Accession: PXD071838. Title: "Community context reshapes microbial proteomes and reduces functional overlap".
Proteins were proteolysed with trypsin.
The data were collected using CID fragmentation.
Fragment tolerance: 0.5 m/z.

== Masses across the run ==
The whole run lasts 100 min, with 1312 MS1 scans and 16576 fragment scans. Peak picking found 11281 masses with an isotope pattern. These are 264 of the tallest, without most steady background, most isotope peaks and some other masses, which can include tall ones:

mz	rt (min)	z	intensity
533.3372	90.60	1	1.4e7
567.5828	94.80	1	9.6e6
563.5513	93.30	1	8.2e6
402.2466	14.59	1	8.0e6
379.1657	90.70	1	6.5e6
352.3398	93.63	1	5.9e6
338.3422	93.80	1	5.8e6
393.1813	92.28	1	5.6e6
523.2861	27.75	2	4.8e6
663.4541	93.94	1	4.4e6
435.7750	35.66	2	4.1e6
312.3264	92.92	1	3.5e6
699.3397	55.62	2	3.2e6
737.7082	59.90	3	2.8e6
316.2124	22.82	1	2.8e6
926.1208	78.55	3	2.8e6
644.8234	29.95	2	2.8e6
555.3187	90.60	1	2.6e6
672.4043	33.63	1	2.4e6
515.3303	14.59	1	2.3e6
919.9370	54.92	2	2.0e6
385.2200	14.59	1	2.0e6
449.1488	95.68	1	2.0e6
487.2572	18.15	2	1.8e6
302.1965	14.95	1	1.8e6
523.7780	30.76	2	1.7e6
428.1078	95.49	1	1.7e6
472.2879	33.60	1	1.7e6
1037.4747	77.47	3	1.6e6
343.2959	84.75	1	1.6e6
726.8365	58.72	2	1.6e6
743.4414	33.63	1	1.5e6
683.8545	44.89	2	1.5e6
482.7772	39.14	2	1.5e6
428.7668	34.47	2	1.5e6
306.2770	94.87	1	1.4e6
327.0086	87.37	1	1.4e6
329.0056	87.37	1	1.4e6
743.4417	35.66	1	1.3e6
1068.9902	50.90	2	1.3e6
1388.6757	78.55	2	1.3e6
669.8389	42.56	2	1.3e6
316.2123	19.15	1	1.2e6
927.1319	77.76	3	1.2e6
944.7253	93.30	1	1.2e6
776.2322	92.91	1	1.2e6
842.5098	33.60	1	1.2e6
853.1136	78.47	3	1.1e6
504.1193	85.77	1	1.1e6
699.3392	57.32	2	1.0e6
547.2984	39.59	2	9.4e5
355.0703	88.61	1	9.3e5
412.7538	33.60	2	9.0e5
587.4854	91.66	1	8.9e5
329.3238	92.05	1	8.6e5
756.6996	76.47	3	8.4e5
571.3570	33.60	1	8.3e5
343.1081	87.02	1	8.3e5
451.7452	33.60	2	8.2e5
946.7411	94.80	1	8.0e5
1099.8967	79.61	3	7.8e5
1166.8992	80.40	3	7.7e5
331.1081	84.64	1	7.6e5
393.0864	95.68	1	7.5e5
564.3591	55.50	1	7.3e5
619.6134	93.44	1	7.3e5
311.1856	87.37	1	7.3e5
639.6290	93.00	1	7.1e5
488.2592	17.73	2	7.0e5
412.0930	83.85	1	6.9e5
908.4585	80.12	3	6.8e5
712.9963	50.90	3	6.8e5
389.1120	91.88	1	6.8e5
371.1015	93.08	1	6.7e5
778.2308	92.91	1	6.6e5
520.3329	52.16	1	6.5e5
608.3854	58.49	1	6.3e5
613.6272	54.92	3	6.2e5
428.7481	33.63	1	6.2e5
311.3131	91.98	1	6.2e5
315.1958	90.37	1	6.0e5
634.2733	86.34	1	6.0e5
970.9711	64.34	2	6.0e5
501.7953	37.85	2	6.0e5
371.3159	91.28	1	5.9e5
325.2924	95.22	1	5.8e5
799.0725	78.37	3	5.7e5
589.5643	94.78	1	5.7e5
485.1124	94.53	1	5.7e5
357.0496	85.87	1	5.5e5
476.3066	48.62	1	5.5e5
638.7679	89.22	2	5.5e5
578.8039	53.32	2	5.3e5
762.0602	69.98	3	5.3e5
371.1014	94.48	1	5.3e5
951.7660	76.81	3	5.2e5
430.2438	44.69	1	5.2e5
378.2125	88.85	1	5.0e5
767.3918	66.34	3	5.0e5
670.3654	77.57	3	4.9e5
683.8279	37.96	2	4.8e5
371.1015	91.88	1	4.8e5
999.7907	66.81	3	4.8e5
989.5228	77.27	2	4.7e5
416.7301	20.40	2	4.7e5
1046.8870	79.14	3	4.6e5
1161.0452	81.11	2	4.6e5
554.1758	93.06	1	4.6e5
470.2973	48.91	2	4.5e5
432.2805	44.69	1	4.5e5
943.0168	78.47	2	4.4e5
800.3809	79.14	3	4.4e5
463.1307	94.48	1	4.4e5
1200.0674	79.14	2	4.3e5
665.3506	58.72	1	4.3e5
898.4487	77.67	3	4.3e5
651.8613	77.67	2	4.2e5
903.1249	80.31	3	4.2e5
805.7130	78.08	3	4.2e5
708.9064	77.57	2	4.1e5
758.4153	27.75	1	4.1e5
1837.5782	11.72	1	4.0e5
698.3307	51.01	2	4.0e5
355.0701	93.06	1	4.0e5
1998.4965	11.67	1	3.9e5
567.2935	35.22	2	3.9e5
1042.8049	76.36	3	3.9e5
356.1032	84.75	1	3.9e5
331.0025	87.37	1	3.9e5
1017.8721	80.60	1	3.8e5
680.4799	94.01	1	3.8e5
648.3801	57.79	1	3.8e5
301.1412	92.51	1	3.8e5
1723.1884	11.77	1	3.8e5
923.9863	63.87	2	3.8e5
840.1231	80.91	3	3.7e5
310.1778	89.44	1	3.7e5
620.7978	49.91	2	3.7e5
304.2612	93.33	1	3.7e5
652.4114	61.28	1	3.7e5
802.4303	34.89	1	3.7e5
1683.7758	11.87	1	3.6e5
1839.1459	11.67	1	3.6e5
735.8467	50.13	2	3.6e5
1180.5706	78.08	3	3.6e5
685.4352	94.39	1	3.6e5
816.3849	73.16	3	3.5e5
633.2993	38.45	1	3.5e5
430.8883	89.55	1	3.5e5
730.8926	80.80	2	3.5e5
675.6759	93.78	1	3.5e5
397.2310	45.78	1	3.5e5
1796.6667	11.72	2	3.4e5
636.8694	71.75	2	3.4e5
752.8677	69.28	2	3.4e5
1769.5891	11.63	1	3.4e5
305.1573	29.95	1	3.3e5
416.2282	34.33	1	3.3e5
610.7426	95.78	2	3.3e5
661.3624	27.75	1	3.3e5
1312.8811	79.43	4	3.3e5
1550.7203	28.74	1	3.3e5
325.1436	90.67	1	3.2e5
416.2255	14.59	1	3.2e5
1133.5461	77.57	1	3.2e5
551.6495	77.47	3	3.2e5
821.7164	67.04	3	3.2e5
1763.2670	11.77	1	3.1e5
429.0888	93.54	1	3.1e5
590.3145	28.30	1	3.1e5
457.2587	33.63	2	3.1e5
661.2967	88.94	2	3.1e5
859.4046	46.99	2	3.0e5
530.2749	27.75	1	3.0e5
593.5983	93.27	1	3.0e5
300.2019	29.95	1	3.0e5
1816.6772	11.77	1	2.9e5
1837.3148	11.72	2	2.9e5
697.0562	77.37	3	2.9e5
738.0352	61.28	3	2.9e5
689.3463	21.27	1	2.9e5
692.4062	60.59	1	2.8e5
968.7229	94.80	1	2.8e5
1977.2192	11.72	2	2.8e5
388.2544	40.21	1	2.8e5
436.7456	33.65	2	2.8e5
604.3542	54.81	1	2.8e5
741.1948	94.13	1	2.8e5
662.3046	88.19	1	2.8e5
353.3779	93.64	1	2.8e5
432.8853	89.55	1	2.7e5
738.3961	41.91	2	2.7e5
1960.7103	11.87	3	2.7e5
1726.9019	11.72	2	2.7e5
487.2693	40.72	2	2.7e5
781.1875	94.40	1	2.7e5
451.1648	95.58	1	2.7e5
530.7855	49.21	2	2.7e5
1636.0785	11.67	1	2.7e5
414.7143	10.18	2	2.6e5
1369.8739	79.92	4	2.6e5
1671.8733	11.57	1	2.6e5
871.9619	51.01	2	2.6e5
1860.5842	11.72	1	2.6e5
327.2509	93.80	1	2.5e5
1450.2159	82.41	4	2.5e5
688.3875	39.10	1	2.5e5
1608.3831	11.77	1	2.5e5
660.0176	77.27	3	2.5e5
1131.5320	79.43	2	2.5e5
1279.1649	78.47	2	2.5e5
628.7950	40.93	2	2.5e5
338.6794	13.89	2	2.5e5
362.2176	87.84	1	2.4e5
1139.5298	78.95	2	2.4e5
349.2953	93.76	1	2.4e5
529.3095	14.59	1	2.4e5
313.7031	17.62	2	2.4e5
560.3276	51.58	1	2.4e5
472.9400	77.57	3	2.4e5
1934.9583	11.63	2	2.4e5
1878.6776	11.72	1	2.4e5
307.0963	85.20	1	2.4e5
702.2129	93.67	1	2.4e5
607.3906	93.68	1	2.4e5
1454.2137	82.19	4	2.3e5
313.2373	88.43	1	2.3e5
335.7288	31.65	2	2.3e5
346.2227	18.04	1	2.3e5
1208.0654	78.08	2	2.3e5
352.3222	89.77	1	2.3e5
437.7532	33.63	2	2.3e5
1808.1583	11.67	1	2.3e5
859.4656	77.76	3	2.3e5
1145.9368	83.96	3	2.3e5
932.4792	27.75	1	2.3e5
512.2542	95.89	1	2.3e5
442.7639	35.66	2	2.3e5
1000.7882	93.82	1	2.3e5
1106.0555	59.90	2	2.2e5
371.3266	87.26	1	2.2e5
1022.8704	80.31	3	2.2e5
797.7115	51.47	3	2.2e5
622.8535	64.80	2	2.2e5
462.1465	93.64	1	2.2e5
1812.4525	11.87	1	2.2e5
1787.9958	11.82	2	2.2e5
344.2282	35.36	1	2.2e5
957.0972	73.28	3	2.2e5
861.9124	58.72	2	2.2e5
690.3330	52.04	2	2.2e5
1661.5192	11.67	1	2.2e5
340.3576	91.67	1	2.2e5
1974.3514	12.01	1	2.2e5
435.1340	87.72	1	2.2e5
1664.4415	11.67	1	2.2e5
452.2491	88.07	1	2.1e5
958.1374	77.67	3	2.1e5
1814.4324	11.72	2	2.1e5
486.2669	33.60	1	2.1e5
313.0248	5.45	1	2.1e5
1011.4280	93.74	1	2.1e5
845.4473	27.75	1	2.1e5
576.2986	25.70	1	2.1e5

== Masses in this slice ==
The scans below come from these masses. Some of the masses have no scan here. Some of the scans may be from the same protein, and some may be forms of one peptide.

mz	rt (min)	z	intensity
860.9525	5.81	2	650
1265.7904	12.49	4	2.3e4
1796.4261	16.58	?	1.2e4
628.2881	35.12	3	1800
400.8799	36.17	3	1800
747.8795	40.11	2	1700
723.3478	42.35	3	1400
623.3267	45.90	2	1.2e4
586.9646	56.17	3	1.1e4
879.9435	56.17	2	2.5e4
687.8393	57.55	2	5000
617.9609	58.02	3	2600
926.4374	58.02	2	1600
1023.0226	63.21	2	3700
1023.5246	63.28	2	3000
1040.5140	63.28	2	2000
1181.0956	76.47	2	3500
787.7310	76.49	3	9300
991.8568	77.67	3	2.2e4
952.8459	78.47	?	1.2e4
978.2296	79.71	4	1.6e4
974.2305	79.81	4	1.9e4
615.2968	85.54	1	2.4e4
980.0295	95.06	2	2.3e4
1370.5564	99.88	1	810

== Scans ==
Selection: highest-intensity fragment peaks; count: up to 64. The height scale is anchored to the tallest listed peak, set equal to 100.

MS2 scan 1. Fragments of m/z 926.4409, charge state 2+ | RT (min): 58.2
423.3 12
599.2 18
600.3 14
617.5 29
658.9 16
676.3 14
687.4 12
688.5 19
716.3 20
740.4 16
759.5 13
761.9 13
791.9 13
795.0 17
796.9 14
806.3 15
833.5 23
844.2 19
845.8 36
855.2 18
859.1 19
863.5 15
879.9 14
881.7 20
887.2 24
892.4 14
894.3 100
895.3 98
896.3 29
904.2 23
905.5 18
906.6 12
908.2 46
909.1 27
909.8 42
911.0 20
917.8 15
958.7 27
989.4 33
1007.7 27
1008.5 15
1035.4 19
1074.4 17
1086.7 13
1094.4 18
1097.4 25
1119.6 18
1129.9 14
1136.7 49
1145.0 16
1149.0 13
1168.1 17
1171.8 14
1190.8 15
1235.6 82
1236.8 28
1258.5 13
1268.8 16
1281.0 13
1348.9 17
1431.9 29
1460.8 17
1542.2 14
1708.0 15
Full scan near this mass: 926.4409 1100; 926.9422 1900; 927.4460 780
Peaks accounted for:
* 423.3 = y3
* 894.3 = y7
* 1007.7 = y8
* 1136.7 = y9
* 1235.6 = y10
* 1348.9 = y11
* 617.5 = b5
* 845.8 = b7
* 958.7 = b8
* 1119.6 = y9-NH3
* 688.5 = a6
* 917.8 = parent-H2O++
* 1236.8 = y10 isotope
Sequence: M[+15.9949]VEQIVELDENLM[+15.9949]EK (confidence 0.90)

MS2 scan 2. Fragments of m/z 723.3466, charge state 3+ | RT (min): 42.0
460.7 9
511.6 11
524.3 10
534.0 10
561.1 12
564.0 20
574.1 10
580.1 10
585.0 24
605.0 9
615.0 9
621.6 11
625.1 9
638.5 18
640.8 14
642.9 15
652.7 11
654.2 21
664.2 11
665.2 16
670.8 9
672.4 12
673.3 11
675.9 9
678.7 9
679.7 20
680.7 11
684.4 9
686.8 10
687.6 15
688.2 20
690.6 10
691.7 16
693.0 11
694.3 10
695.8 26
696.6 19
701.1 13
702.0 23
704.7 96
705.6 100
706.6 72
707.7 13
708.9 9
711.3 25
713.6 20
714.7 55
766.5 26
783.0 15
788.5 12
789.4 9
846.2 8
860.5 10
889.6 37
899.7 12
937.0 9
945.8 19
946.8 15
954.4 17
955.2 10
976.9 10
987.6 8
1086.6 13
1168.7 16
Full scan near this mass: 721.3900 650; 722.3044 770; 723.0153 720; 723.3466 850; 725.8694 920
Peaks accounted for: nothing assigned
Sequence: no reliable match

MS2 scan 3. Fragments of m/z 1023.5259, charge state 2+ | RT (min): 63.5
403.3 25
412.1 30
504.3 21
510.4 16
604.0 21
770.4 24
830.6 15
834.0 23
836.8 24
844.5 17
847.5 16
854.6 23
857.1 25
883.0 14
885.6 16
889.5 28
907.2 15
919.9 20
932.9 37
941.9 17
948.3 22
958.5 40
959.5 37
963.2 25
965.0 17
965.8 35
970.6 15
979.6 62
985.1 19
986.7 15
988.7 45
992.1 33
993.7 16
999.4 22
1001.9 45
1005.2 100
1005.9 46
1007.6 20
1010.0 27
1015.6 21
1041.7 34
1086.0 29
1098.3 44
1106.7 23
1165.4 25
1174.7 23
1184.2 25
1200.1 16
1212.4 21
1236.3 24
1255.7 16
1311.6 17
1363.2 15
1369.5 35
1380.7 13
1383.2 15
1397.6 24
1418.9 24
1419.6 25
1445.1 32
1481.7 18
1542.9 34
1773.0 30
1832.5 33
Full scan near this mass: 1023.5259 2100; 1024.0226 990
Peaks accounted for:
* 403.3 = y3
* 504.3 = y4
* 1418.9 = y12
* 1832.5 = y16
* 510.4 = b5-H2O
* 1311.6 = b12-NH3
Sequence: LVVSEVSEQDIENVTEVR with an M+1 precursor (confidence 0.40); alternatively MLIQDGQVTVNGEVETRR with an M+1 precursor (confidence 0.10)
Different peptides fit this precursor.

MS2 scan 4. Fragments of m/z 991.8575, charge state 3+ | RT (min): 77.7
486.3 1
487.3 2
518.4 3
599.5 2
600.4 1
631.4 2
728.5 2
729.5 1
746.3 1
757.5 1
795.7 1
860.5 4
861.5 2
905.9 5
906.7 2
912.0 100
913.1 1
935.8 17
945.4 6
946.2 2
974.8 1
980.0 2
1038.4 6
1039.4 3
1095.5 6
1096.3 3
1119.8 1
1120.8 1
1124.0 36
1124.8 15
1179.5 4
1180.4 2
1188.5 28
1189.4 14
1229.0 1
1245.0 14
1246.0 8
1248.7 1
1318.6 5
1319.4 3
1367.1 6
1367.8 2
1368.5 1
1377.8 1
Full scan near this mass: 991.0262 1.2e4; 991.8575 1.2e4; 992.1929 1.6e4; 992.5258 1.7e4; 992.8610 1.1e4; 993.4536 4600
Peaks accounted for:
* 518.4 = y4
* 631.4 = y5
* 945.4 = y17++
* 1038.4 = y19++
* 1095.5 = y20++
* 1124.0 = y21++
* 1188.5 = y22++
* 1245.0 = y23++
* 1367.1 = y25++
* 599.5 = b6
* 728.5 = b7
* 1367.8 = b14-NH3
* 729.5 = b7 isotope
Sequence: LGAPFLEGNVSGIEVIEEGSDTKLPVFR (confidence 0.99)

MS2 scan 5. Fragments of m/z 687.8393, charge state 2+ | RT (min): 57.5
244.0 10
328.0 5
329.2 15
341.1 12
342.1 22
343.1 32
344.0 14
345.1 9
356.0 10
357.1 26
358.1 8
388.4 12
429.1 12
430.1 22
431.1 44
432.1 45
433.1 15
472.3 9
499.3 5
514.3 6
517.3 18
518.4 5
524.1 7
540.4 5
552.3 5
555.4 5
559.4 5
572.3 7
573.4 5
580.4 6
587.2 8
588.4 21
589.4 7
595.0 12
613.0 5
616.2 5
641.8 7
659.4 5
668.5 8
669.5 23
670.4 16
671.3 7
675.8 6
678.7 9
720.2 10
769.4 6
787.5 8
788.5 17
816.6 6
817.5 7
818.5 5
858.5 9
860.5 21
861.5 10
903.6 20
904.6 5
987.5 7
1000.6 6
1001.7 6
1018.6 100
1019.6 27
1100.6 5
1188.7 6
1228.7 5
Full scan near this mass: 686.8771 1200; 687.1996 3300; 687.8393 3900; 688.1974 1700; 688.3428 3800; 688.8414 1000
Peaks accounted for:
* 388.4 = y3
* 517.3 = y4
* 588.4 = y5
* 788.5 = y7
* 903.6 = y8
* 1018.6 = y9
* 1188.7 = y11
* 595.0 = y11++
* 244.0 = b3
* 357.1 = b4
* 472.3 = b5
* 587.2 = b6
* 787.5 = b8
* 858.5 = b9
* 987.5 = b10
* 1100.6 = b11
* 1228.7 = b12
* 499.3 = y4-H2O
* 1000.6 = y9-H2O
* 668.5 = b7-H2O
* 769.4 = b8-H2O
* 329.2 = a4
* 559.4 = a6
* 678.7 = parent-H2O++
* 358.1 = b4 isotope
* 518.4 = y4 isotope
* 589.4 = y5 isotope
* 904.6 = y8 isotope
* 1019.6 = y9 isotope
Sequence: DAGIDDVTAELQK (confidence 0.99)

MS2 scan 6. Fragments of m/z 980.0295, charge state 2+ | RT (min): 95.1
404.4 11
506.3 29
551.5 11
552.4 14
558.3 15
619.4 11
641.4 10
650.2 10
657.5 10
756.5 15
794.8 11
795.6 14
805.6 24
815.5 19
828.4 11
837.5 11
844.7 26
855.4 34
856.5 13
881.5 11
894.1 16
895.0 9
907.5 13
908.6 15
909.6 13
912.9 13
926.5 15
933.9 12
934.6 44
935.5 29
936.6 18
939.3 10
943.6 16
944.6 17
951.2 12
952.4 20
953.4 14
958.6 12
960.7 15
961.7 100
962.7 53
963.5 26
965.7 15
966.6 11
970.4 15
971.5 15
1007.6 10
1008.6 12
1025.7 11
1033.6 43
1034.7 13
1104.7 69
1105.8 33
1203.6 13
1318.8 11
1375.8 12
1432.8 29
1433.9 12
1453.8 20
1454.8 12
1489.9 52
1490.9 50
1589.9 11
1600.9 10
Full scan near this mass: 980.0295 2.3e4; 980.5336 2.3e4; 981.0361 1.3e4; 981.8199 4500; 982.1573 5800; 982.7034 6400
Peaks accounted for:
* 506.3 = y4
* 619.4 = y5
* 805.6 = y7
* 934.6 = y8
* 1033.6 = y9
* 1104.7 = y10
* 1203.6 = y11
* 1318.8 = y12
* 1375.8 = y13
* 1432.8 = y14
* 1489.9 = y15
* 844.7 = y17++
* 894.1 = y18++
* 641.4 = b8
* 756.5 = b9
* 855.4 = b10
* 926.5 = b11
* 1025.7 = b12
* 1453.8 = b16
* 1600.9 = b17
* 837.5 = b10-H2O
* 908.6 = b11-H2O
* 1007.6 = b12-H2O
* 856.5 = b10 isotope
* 935.5 = y8 isotope
* 1034.7 = y9 isotope
* 1105.8 = y10 isotope
* 1433.9 = y14 isotope
* 1454.8 = b16 isotope
* 1490.9 = y15 isotope
Sequence: TAVVVGGGDVAVEDAIFLAR (confidence 0.99)

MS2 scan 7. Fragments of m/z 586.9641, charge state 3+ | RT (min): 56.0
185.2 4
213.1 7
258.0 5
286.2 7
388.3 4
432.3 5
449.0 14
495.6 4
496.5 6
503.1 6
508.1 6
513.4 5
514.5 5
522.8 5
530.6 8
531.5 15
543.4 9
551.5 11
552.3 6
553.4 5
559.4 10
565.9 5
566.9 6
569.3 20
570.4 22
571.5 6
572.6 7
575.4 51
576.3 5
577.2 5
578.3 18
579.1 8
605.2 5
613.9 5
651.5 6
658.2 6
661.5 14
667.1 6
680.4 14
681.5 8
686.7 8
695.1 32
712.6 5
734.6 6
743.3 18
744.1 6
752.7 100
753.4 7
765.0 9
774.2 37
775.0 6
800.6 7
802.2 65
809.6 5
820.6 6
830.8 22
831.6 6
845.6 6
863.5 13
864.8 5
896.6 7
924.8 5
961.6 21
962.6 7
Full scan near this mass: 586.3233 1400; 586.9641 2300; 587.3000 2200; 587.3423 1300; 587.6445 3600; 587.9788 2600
Peaks accounted for:
* 388.3 = y3
* 551.5 = y4
* 680.4 = y5
* 809.6 = y6
* 896.6 = y7
* 449.0 = y7++
* 513.4 = y8++
* 667.1 = y11++
* 774.2 = y13++
* 830.8 = y14++
* 213.1 = b2
* 734.6 = b7
* 863.5 = b8
* 432.3 = b8++
* 743.3 = b13++
* 765.0 = y13-H2O++
* 496.5 = b5-H2O
* 531.5 = b10-H2O++
* 185.2 = a2
* 543.4 = a6
Sequence: VLTLSGYESEEYLQK (confidence 0.99)

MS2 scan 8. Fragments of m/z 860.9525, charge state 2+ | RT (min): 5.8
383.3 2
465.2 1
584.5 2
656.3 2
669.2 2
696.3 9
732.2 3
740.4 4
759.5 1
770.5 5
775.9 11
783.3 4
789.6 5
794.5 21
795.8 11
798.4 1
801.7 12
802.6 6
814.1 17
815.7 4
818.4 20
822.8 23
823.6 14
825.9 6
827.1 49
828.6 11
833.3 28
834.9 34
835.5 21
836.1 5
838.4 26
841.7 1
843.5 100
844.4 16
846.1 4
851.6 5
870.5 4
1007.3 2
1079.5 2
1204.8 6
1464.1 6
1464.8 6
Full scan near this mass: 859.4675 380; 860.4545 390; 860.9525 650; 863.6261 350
Peaks accounted for: nothing assigned
Sequence: no confident match

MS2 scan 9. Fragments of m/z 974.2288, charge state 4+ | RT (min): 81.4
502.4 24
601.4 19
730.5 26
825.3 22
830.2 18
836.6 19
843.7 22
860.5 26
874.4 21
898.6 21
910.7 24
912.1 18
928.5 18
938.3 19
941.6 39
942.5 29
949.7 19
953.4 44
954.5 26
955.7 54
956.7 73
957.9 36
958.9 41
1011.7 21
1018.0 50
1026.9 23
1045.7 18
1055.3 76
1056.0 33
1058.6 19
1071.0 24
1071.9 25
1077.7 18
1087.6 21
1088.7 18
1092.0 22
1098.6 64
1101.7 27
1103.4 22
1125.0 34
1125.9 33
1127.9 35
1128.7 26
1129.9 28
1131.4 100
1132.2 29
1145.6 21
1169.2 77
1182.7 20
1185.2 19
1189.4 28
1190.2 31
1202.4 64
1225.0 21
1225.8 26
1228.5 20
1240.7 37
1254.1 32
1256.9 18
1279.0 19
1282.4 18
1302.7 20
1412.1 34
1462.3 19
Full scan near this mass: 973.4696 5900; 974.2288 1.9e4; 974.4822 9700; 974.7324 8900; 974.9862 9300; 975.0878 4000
Peaks accounted for:
* 502.4 = y4
* 601.4 = y5
* 730.5 = y6
* 843.7 = y7
* 1256.9 = y11
* 1129.9 = y21++
* 949.7 = y26+++
* 1225.0 = b22++
* 1254.1 = b23++
* 1412.1 = b26++
* 1055.3 = b29+++
* 1098.6 = b30+++
* 1131.4 = b31+++
* 1169.2 = b32+++
* 1202.4 = b33+++
* 1182.7 = y10-NH3 or y32-H2O+++
Sequence: LSEEDPTFQVHTNHETGQTIIAGMGEVQLEVIVDR with an M+1 precursor (confidence 0.40); alternatively LSEEDPTFQVHTNHETGQ[+0.9840]TIIAGMGEVQLEVIVDR (confidence 0.15); alternatively LSEEDPTFQVHTN[+0.9840]HETGQTIIAGMGEVQLEVIVDR (confidence 0.15); alternatively LSEEDPTFQ[+0.9840]VHTNHETGQTIIAGMGEVQLEVIVDR (confidence 0.10)

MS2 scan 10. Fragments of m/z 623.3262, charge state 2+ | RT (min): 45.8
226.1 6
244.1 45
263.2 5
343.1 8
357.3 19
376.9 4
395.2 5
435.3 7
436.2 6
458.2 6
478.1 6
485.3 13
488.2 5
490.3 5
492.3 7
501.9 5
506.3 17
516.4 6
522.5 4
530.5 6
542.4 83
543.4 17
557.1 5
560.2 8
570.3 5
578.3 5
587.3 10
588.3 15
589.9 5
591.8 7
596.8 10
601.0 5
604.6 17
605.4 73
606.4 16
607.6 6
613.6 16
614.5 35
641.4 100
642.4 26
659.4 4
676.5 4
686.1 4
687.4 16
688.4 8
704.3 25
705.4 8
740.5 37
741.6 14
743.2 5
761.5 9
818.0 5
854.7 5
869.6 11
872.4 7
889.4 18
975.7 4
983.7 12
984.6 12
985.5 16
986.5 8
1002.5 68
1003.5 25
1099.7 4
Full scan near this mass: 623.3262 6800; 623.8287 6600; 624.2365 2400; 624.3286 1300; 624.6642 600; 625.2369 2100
Peaks accounted for:
* 244.1 = y2
* 357.3 = y3
* 485.3 = y5
* 542.4 = y6
* 641.4 = y7
* 740.5 = y8
* 869.6 = y9
* 435.3 = y9++
* 983.7 = y10
* 492.3 = y10++
* 263.2 = b2
* 506.3 = b4
* 605.4 = b5
* 704.3 = b6
* 761.5 = b7
* 889.4 = b9
* 1002.5 = b10
* 1099.7 = b11
* 226.1 = y2-H2O
* 488.2 = b4-H2O
* 587.3 = b5-H2O
* 588.3 = b5-NH3
* 687.4 = b6-NH3
* 872.4 = b9-NH3
* 985.5 = b10-NH3
* 614.5 = parent-H2O++
* 543.4 = y6 isotope
* 606.4 = b5 isotope
* 642.4 = y7 isotope
* 688.4 = b6-NH3 isotope
* 705.4 = b6 isotope
* 741.6 = y8 isotope
* 986.5 = b10-NH3 isotope
* 1003.5 = b10 isotope
Sequence: FDNEVVGGAIPK (confidence 0.99)

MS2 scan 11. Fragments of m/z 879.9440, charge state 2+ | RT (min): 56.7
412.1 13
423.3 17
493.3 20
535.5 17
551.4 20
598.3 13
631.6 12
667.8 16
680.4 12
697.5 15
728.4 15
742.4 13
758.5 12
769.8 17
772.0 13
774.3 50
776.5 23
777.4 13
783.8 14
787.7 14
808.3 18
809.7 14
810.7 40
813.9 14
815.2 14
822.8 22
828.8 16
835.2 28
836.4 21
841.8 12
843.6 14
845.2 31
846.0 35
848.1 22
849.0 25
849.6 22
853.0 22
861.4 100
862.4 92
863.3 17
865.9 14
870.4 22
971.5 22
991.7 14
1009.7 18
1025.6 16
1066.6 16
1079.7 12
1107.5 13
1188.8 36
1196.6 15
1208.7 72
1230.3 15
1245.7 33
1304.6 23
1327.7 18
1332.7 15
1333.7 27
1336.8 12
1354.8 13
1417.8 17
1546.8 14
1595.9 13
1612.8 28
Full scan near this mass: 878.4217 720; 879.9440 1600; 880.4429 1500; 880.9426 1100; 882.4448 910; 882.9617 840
The same neutral mass as scan 7, in a different charge state. The peaks in common include scan 7's y4, y5, y6 and y13++.
Peaks accounted for:
* 551.4 = y4
* 680.4 = y5
* 809.7 = y6
* 1025.6 = y8
* 1188.8 = y9
* 1245.7 = y10
* 1332.7 = y11
* 1546.8 = y13
* 774.3 = y13++
* 1079.7 = b10
* 1208.7 = b11
* 1612.8 = b14
* 1595.9 = b14-NH3
Sequence: VLTLSGYESEEYLQK (confidence 0.99)

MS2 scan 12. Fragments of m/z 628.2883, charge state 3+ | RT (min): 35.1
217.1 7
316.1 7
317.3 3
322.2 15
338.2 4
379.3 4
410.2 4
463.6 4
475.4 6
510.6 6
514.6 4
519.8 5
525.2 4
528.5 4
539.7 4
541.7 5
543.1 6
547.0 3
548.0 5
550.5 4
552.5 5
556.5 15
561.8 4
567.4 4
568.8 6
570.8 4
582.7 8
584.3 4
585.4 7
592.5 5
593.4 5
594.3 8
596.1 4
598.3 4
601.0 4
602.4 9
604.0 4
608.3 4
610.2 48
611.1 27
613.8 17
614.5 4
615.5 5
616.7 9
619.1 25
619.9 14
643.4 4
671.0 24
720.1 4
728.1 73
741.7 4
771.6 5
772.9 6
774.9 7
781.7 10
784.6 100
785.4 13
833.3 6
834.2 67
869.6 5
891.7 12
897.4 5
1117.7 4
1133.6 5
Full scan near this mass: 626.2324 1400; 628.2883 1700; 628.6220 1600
Peaks accounted for:
* 322.2 = y2
* 519.8 = y8++
* 613.8 = y10++
* 671.0 = y11++
* 728.1 = y12++
* 784.6 = y13++
* 834.2 = y14++
* 556.5 = y14+++
* 891.7 = y15++
* 217.1 = b2
* 316.1 = b3
* 781.7 = b14++
* 525.2 = b5-H2O
Sequence: TDVLNNTSSDNREDFR (confidence 0.99)

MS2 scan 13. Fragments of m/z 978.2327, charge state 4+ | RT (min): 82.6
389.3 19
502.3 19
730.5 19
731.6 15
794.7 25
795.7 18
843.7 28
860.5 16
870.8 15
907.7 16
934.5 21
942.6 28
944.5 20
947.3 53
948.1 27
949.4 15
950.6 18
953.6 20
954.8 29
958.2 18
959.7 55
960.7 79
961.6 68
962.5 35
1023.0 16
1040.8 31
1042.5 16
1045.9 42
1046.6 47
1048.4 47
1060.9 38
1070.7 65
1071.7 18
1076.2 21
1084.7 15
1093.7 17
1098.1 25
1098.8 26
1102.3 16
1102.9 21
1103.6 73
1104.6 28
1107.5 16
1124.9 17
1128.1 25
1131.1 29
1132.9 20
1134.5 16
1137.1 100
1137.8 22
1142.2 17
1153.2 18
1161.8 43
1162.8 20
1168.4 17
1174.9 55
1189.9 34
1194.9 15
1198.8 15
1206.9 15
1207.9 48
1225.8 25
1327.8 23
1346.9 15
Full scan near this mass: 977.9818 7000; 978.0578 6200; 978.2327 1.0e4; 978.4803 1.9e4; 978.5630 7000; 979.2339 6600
Peaks accounted for:
* 389.3 = y3
* 502.3 = y4
* 730.5 = y6
* 843.7 = y7
* 1070.7 = y9
* 1137.8 = y21++
* 1046.6 = y28+++
* 1132.9 = b20++
* 1189.9 = b21++
* 947.3 = b26+++
* 1060.9 = b29+++
* 1103.6 = b30+++
* 1346.9 = b25-H2O++
* 1023.0 = y19++ or b28+++
* 1071.7 = y9 isotope
Sequence: LSEEDPTFQVHTNHETGQTIIAGM[+15.9949]GEVQLEVIVDR with an M+1 precursor (confidence 0.80)

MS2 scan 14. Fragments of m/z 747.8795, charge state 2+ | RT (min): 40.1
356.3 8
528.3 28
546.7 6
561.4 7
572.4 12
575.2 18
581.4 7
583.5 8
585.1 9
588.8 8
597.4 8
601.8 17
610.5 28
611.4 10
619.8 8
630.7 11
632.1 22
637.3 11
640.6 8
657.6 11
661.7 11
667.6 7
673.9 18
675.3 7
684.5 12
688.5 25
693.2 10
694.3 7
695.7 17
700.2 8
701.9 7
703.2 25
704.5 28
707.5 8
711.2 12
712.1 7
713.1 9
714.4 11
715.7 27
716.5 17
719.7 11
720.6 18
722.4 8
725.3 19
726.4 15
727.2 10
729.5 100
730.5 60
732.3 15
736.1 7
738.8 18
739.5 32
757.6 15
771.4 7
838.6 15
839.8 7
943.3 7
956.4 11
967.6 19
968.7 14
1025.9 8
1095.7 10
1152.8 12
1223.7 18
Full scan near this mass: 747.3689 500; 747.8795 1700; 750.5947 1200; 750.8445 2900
Peaks accounted for:
* 610.5 = y5
* 739.5 = y6
* 838.6 = y7
* 967.6 = y8
* 1152.8 = y10
* 528.3 = b5
* 1095.7 = b10
* 1223.7 = b11
* 738.8 = parent-H2O++
* 611.4 = y5 isotope
* 968.7 = y8 isotope
Sequence: DVQNAEVEPIQPR (confidence 0.99)

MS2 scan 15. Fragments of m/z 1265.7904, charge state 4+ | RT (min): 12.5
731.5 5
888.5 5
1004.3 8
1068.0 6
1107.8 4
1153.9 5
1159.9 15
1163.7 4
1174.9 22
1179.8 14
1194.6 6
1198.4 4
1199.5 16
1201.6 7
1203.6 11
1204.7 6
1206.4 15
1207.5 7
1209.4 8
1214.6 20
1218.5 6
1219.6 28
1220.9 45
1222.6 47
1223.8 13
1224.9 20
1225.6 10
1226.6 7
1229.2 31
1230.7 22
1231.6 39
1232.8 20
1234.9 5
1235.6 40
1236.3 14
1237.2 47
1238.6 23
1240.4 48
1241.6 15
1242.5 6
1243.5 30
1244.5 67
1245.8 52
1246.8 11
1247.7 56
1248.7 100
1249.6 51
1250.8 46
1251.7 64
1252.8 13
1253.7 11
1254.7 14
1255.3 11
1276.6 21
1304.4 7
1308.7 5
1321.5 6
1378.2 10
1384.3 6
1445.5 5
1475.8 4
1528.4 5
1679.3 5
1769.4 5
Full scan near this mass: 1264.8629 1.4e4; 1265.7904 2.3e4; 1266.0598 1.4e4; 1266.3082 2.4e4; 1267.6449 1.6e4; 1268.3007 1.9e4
Peaks accounted for: nothing assigned
Sequence: unassigned

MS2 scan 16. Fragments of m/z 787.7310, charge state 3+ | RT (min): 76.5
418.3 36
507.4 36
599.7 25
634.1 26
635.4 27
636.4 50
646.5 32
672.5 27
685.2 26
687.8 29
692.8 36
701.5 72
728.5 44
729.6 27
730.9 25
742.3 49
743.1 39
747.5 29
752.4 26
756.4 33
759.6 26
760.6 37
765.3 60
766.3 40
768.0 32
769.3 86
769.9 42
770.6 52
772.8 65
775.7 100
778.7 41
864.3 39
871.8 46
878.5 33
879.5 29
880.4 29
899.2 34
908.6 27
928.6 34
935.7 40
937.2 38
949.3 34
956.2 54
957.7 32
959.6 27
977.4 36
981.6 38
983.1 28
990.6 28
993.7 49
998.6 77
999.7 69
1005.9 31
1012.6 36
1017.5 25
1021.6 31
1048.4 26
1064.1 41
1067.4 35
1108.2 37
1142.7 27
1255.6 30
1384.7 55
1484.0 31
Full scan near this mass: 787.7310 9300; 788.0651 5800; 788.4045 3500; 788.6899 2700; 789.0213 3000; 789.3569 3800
Peaks accounted for:
* 507.4 = y5
* 636.4 = y6
* 765.3 = y7
* 878.5 = y8
* 977.4 = y9
* 728.5 = b7
* 998.6 = b10
* 1142.7 = b12
* 1255.6 = b13
* 1384.7 = b14
* 692.8 = b14++
* 742.3 = b15++
* 1108.2 = b22++
* 959.6 = y9-H2O
* 729.6 = b7 isotope
Sequence: LGAPFLEGNVSGIEVIEEGSDTK (confidence 0.99)

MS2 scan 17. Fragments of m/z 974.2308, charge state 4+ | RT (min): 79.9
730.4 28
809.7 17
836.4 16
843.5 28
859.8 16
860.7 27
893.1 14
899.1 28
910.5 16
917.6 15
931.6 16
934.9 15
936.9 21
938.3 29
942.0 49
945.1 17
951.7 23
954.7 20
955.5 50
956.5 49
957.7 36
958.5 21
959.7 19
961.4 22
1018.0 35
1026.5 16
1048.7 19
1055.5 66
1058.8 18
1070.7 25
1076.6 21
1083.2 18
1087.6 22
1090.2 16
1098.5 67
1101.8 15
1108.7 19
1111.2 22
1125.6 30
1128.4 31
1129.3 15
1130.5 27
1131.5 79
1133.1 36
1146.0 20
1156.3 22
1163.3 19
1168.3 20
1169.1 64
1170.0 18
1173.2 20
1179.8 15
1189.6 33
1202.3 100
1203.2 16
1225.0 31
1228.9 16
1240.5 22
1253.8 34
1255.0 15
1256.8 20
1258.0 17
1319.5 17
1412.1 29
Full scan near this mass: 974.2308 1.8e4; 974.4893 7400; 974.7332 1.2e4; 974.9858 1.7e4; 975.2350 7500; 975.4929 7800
Peaks accounted for:
* 730.4 = y6
* 843.5 = y7
* 1070.7 = y9
* 1256.8 = y11
* 1076.6 = b19++
* 1133.1 = b20++
* 1189.6 = b21++
* 1225.0 = b22++
* 1253.8 = b23++
* 1319.5 = b24++
* 1412.1 = b26++
* 942.0 = b26+++
* 1055.5 = b29+++
* 1098.5 = b30+++
* 1131.5 = b31+++
* 1169.1 = b32+++
* 1202.3 = b33+++
* 1258.0 = y11 isotope
Sequence: LSEEDPTFQVHTNHETGQTIIAGMGEVQLEVIVDR with an M+1 precursor (confidence 0.98)

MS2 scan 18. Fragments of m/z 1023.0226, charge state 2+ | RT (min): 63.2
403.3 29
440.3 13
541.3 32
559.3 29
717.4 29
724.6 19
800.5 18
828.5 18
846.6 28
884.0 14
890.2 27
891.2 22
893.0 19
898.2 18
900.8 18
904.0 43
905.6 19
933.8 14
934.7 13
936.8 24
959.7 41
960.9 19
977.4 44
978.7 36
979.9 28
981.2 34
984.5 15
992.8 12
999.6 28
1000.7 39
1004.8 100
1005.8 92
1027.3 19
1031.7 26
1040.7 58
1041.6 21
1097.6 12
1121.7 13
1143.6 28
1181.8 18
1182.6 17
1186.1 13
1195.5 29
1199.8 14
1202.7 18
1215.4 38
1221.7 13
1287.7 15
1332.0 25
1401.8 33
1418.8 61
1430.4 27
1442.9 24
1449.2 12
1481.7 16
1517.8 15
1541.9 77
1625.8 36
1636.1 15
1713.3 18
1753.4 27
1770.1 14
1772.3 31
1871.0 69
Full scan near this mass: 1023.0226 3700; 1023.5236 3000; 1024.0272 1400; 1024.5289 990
Peaks accounted for:
* 403.3 = y3
* 717.4 = y6
* 846.6 = y7
* 959.7 = y8
* 1202.7 = y10
* 1332.0 = y11
* 1418.8 = y12
* 1517.8 = y13
* 1199.8 = b11
* 1442.9 = b13
* 1541.9 = b14
* 1871.0 = b17
* 828.5 = y7-H2O
* 1181.8 = b11-H2O
Sequence: LVVSEVSEQDIENVTEVR (confidence 0.99)

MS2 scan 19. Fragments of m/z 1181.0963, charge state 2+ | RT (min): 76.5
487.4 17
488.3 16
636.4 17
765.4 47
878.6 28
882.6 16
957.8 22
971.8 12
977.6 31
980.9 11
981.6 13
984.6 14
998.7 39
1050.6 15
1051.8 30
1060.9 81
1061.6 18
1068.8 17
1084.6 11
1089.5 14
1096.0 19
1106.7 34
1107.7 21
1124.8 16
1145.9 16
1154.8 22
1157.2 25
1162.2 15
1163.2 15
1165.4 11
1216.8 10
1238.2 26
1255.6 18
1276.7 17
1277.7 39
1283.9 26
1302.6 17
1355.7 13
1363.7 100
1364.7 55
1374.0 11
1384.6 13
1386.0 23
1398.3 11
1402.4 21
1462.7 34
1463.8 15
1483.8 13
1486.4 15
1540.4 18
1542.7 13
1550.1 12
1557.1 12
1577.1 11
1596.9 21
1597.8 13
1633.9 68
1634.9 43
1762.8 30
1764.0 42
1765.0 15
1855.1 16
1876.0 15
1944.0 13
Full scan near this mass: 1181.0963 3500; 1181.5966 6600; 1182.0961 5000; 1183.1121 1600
Same neutral mass as scan 16, at another charge and at about the same time. The peaks in common include that scan's b10, b13, b14, y6, y7, y8 and y9.
Peaks accounted for:
* 636.4 = y6
* 765.4 = y7
* 878.6 = y8
* 977.6 = y9
* 1106.7 = y10
* 1276.7 = y12
* 1363.7 = y13
* 1462.7 = y14
* 1577.1 = y15
* 1633.9 = y16
* 1762.8 = y17
* 1876.0 = y18
* 1060.9 = y20++
* 998.7 = b10
* 1255.6 = b13
* 1384.6 = b14
* 1483.8 = b15
* 1596.9 = b16
* 1855.1 = b18
* 1089.5 = y10-NH3
* 882.6 = b9-NH3
* 981.6 = b10-NH3
* 1068.8 = b11-NH3
* 1124.8 = y22++ or b12-H2O
* 1107.7 = y10 isotope
* 1364.7 = y13 isotope
* 1463.8 = y14 isotope
* 1597.8 = b16 isotope
* 1634.9 = y16 isotope
Sequence: LGAPFLEGNVSGIEVIEEGSDTK (confidence 0.99)

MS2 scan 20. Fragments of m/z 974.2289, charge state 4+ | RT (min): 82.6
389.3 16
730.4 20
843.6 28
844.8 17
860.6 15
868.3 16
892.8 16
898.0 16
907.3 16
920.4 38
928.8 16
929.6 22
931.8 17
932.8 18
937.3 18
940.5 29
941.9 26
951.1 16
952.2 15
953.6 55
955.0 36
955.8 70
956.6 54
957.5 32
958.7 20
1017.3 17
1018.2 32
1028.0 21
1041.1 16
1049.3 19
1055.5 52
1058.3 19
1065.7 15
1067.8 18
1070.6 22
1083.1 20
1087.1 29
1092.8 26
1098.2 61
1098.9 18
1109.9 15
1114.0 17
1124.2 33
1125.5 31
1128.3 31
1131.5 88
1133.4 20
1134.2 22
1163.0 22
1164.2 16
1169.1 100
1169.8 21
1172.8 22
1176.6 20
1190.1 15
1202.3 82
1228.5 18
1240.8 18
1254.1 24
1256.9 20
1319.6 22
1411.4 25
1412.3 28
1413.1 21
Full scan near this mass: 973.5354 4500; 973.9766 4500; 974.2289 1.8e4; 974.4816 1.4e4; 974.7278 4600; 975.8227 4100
Peaks accounted for:
* 389.3 = y3
* 730.4 = y6
* 843.6 = y7
* 1070.6 = y9
* 1256.9 = y11
* 1133.4 = b20++
* 1190.1 = b21++
* 1254.1 = b23++
* 1319.6 = b24++
* 1055.5 = b29+++
* 1202.3 = b33+++
* 1240.8 = b34+++
* 953.6 = b17-H2O++ or y8-H2O
* 844.8 = y7 isotope
Sequence: LSEEDPTFQVHTN[+0.9840]HETGQTIIAGMGEVQLEVIVDR (confidence 0.45); alternatively LSEEDPTFQVHTNHETGQ[+0.9840]TIIAGMGEVQLEVIVDR (confidence 0.15); alternatively LSEEDPTFQ[+0.9840]VHTNHETGQTIIAGMGEVQLEVIVDR (confidence 0.10)

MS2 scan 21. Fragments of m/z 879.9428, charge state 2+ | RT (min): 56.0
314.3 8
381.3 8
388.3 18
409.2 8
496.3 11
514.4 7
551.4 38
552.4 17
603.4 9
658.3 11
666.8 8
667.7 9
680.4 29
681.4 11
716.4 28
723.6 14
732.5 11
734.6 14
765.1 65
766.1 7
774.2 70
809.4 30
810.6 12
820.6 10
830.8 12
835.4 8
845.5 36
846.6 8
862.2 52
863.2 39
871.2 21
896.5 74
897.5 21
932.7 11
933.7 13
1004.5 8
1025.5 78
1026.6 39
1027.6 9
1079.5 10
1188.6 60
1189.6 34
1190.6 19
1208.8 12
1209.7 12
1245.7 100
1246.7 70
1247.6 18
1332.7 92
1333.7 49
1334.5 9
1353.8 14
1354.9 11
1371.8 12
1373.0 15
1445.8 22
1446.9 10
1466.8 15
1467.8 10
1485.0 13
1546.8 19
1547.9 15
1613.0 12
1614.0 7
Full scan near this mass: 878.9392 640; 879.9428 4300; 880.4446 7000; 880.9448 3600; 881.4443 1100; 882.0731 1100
The same neutral mass as scan 7, at another charge and at about the same time. The peaks in common include scan 7's y3, y4, y5, y6, y7, y11++, y13++ and y14++.
Peaks accounted for:
* 388.3 = y3
* 551.4 = y4
* 680.4 = y5
* 809.4 = y6
* 896.5 = y7
* 1025.5 = y8
* 1188.6 = y9
* 1245.7 = y10
* 1332.7 = y11
* 666.8 = y11++
* 1445.8 = y12
* 723.6 = y12++
* 1546.8 = y13
* 774.2 = y13++
* 830.8 = y14++
* 314.3 = b3
* 514.4 = b5
* 734.6 = b7
* 1079.5 = b10
* 1208.8 = b11
* 1371.8 = b12
* 1613.0 = b14
* 409.2 = b4-H2O
* 496.3 = b5-H2O
* 716.4 = b7-H2O
* 845.5 = b8-H2O
* 1466.8 = b13-H2O
* 871.2 = parent-H2O++
* 552.4 = y4 isotope
* 681.4 = y5 isotope
* 810.6 = y6 isotope
* 846.6 = b8-H2O isotope
* 897.5 = y7 isotope
* 1026.6 = y8 isotope
* 1189.6 = y9 isotope
* 1209.7 = b11 isotope
* 1246.7 = y10 isotope
* 1333.7 = y11 isotope
* 1446.9 = y12 isotope
* 1467.8 = b13-H2O isotope
* 1547.9 = y13 isotope
* 1614.0 = b14 isotope
Sequence: VLTLSGYESEEYLQK (confidence 0.99)

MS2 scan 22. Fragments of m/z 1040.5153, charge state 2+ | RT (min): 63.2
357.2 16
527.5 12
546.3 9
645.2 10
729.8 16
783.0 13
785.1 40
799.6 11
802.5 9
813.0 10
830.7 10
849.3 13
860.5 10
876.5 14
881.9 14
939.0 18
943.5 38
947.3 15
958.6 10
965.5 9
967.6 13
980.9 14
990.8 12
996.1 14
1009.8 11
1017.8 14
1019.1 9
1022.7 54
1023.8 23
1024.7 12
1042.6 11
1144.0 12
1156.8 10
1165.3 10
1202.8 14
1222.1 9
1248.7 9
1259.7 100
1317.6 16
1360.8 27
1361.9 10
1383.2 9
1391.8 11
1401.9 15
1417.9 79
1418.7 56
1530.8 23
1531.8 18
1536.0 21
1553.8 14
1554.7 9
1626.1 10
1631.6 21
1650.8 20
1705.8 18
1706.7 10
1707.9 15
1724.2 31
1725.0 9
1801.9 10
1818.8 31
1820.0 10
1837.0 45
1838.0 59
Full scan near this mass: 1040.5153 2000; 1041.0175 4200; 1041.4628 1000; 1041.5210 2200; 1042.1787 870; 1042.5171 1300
Peaks accounted for:
* 357.2 = y3
* 527.5 = y5
* 729.8 = y7
* 830.7 = y8
* 958.6 = y9
* 1202.8 = y11
* 1259.7 = y12
* 1360.8 = y13
* 1417.9 = y14
* 1530.8 = y15
* 1553.8 = b15
* 1837.0 = b18
* 860.5 = b9-H2O
* 1705.8 = b17-H2O
* 1361.9 = y13 isotope
* 1418.7 = y14 isotope
* 1531.8 = y15 isotope
* 1554.7 = b15 isotope
* 1706.7 = b17-H2O isotope
* 1838.0 = b18 isotope
Sequence: VSESFIGTGEDQTAMAVIPK (confidence 0.99)

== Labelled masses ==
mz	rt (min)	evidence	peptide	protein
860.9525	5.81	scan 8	unlabelled	-
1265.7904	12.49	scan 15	unlabelled	-
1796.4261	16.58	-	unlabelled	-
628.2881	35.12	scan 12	TDVLNNTSSDNREDFR	ABC-type glycerol-3-phosphate transport system, substrate-binding protein (A0A1M5QET9)
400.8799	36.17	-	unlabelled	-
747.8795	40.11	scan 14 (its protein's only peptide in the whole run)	DVQNAEVEPIQPR	Predicted Zn-dependent peptidase (A0A1H4EQU1) (rests on one peptide)
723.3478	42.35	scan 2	unlabelled	-
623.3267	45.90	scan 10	FDNEVVGGAIPK	fusA
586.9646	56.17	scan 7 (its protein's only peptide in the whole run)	VLTLSGYESEEYLQK	Cell division protein ZapA (A0A1M5ZFH9) (rests on one peptide)
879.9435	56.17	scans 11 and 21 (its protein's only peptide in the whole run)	VLTLSGYESEEYLQK	Cell division protein ZapA (A0A1M5ZFH9) (rests on one peptide)
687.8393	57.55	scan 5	DAGIDDVTAELQK	ABC-type glycerol-3-phosphate transport system, substrate-binding protein (A0A1M5QET9)
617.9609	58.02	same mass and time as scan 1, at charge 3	M[+15.9949]VEQIVELDENLM[+15.9949]EK	fusA
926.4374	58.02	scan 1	M[+15.9949]VEQIVELDENLM[+15.9949]EK	fusA
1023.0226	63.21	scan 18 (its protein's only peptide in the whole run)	LVVSEVSEQDIENVTEVR	DNA-binding transcriptional regulator, GntR family (A0A1M6DPE4) (rests on one peptide)
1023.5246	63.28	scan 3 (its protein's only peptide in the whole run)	LVVSEVSEQDIENVTEVR with an M+1 precursor (only a guess)	DNA-binding transcriptional regulator, GntR family (A0A1M6DPE4), if the peptide is right (rests on one peptide)
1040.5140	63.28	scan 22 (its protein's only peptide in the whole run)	VSESFIGTGEDQTAMAVIPK	DUF985 domain-containing protein (A0A1M5ZE74) (rests on one peptide)
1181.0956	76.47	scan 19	LGAPFLEGNVSGIEVIEEGSDTK	Thioredoxin reductase (NADPH) (A0A1M6DHD1)
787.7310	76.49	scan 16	LGAPFLEGNVSGIEVIEEGSDTK	Thioredoxin reductase (NADPH) (A0A1M6DHD1)
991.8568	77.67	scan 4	LGAPFLEGNVSGIEVIEEGSDTKLPVFR	Thioredoxin reductase (NADPH) (A0A1M6DHD1)
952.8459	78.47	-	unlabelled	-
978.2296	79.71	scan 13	LSEEDPTFQVHTNHETGQTIIAGM[+15.9949]GEVQLEVIVDR with an M+1 precursor (uncertain)	fusA, if the peptide is right
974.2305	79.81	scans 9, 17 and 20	LSEEDPTFQVHTNHETGQTIIAGMGEVQLEVIVDR with an M+1 precursor	fusA
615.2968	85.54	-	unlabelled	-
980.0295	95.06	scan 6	TAVVVGGGDVAVEDAIFLAR	Thioredoxin reductase (NADPH) (A0A1M6DHD1)
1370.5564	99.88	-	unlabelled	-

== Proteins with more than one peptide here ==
- Scans 1, 10 and 17: 3 peptides of Elongation factor G (fusA, A0A1M5ZRX4, Butyrivibrio fibrisolvens). These scans cover residues 227-241, 441-475 and 537-548 of its 706 residues. Scans 9, 13 and 20 may belong here too.
- Scans 4, 6, 16 and 19: 3 peptides of Thioredoxin reductase (NADPH) (SAMN02745229_03526, A0A1M6DHD1, Butyrivibrio fibrisolvens). These scans cover residues 71-98 and 150-169 of its 311 residues.
- Scans 5 and 12: 2 peptides of ABC-type glycerol-3-phosphate transport system, substrate-binding protein (SAMN02745229_00289, A0A1M5QET9, Butyrivibrio fibrisolvens). These scans cover residues 287-302 and 505-517 of its 524 residues.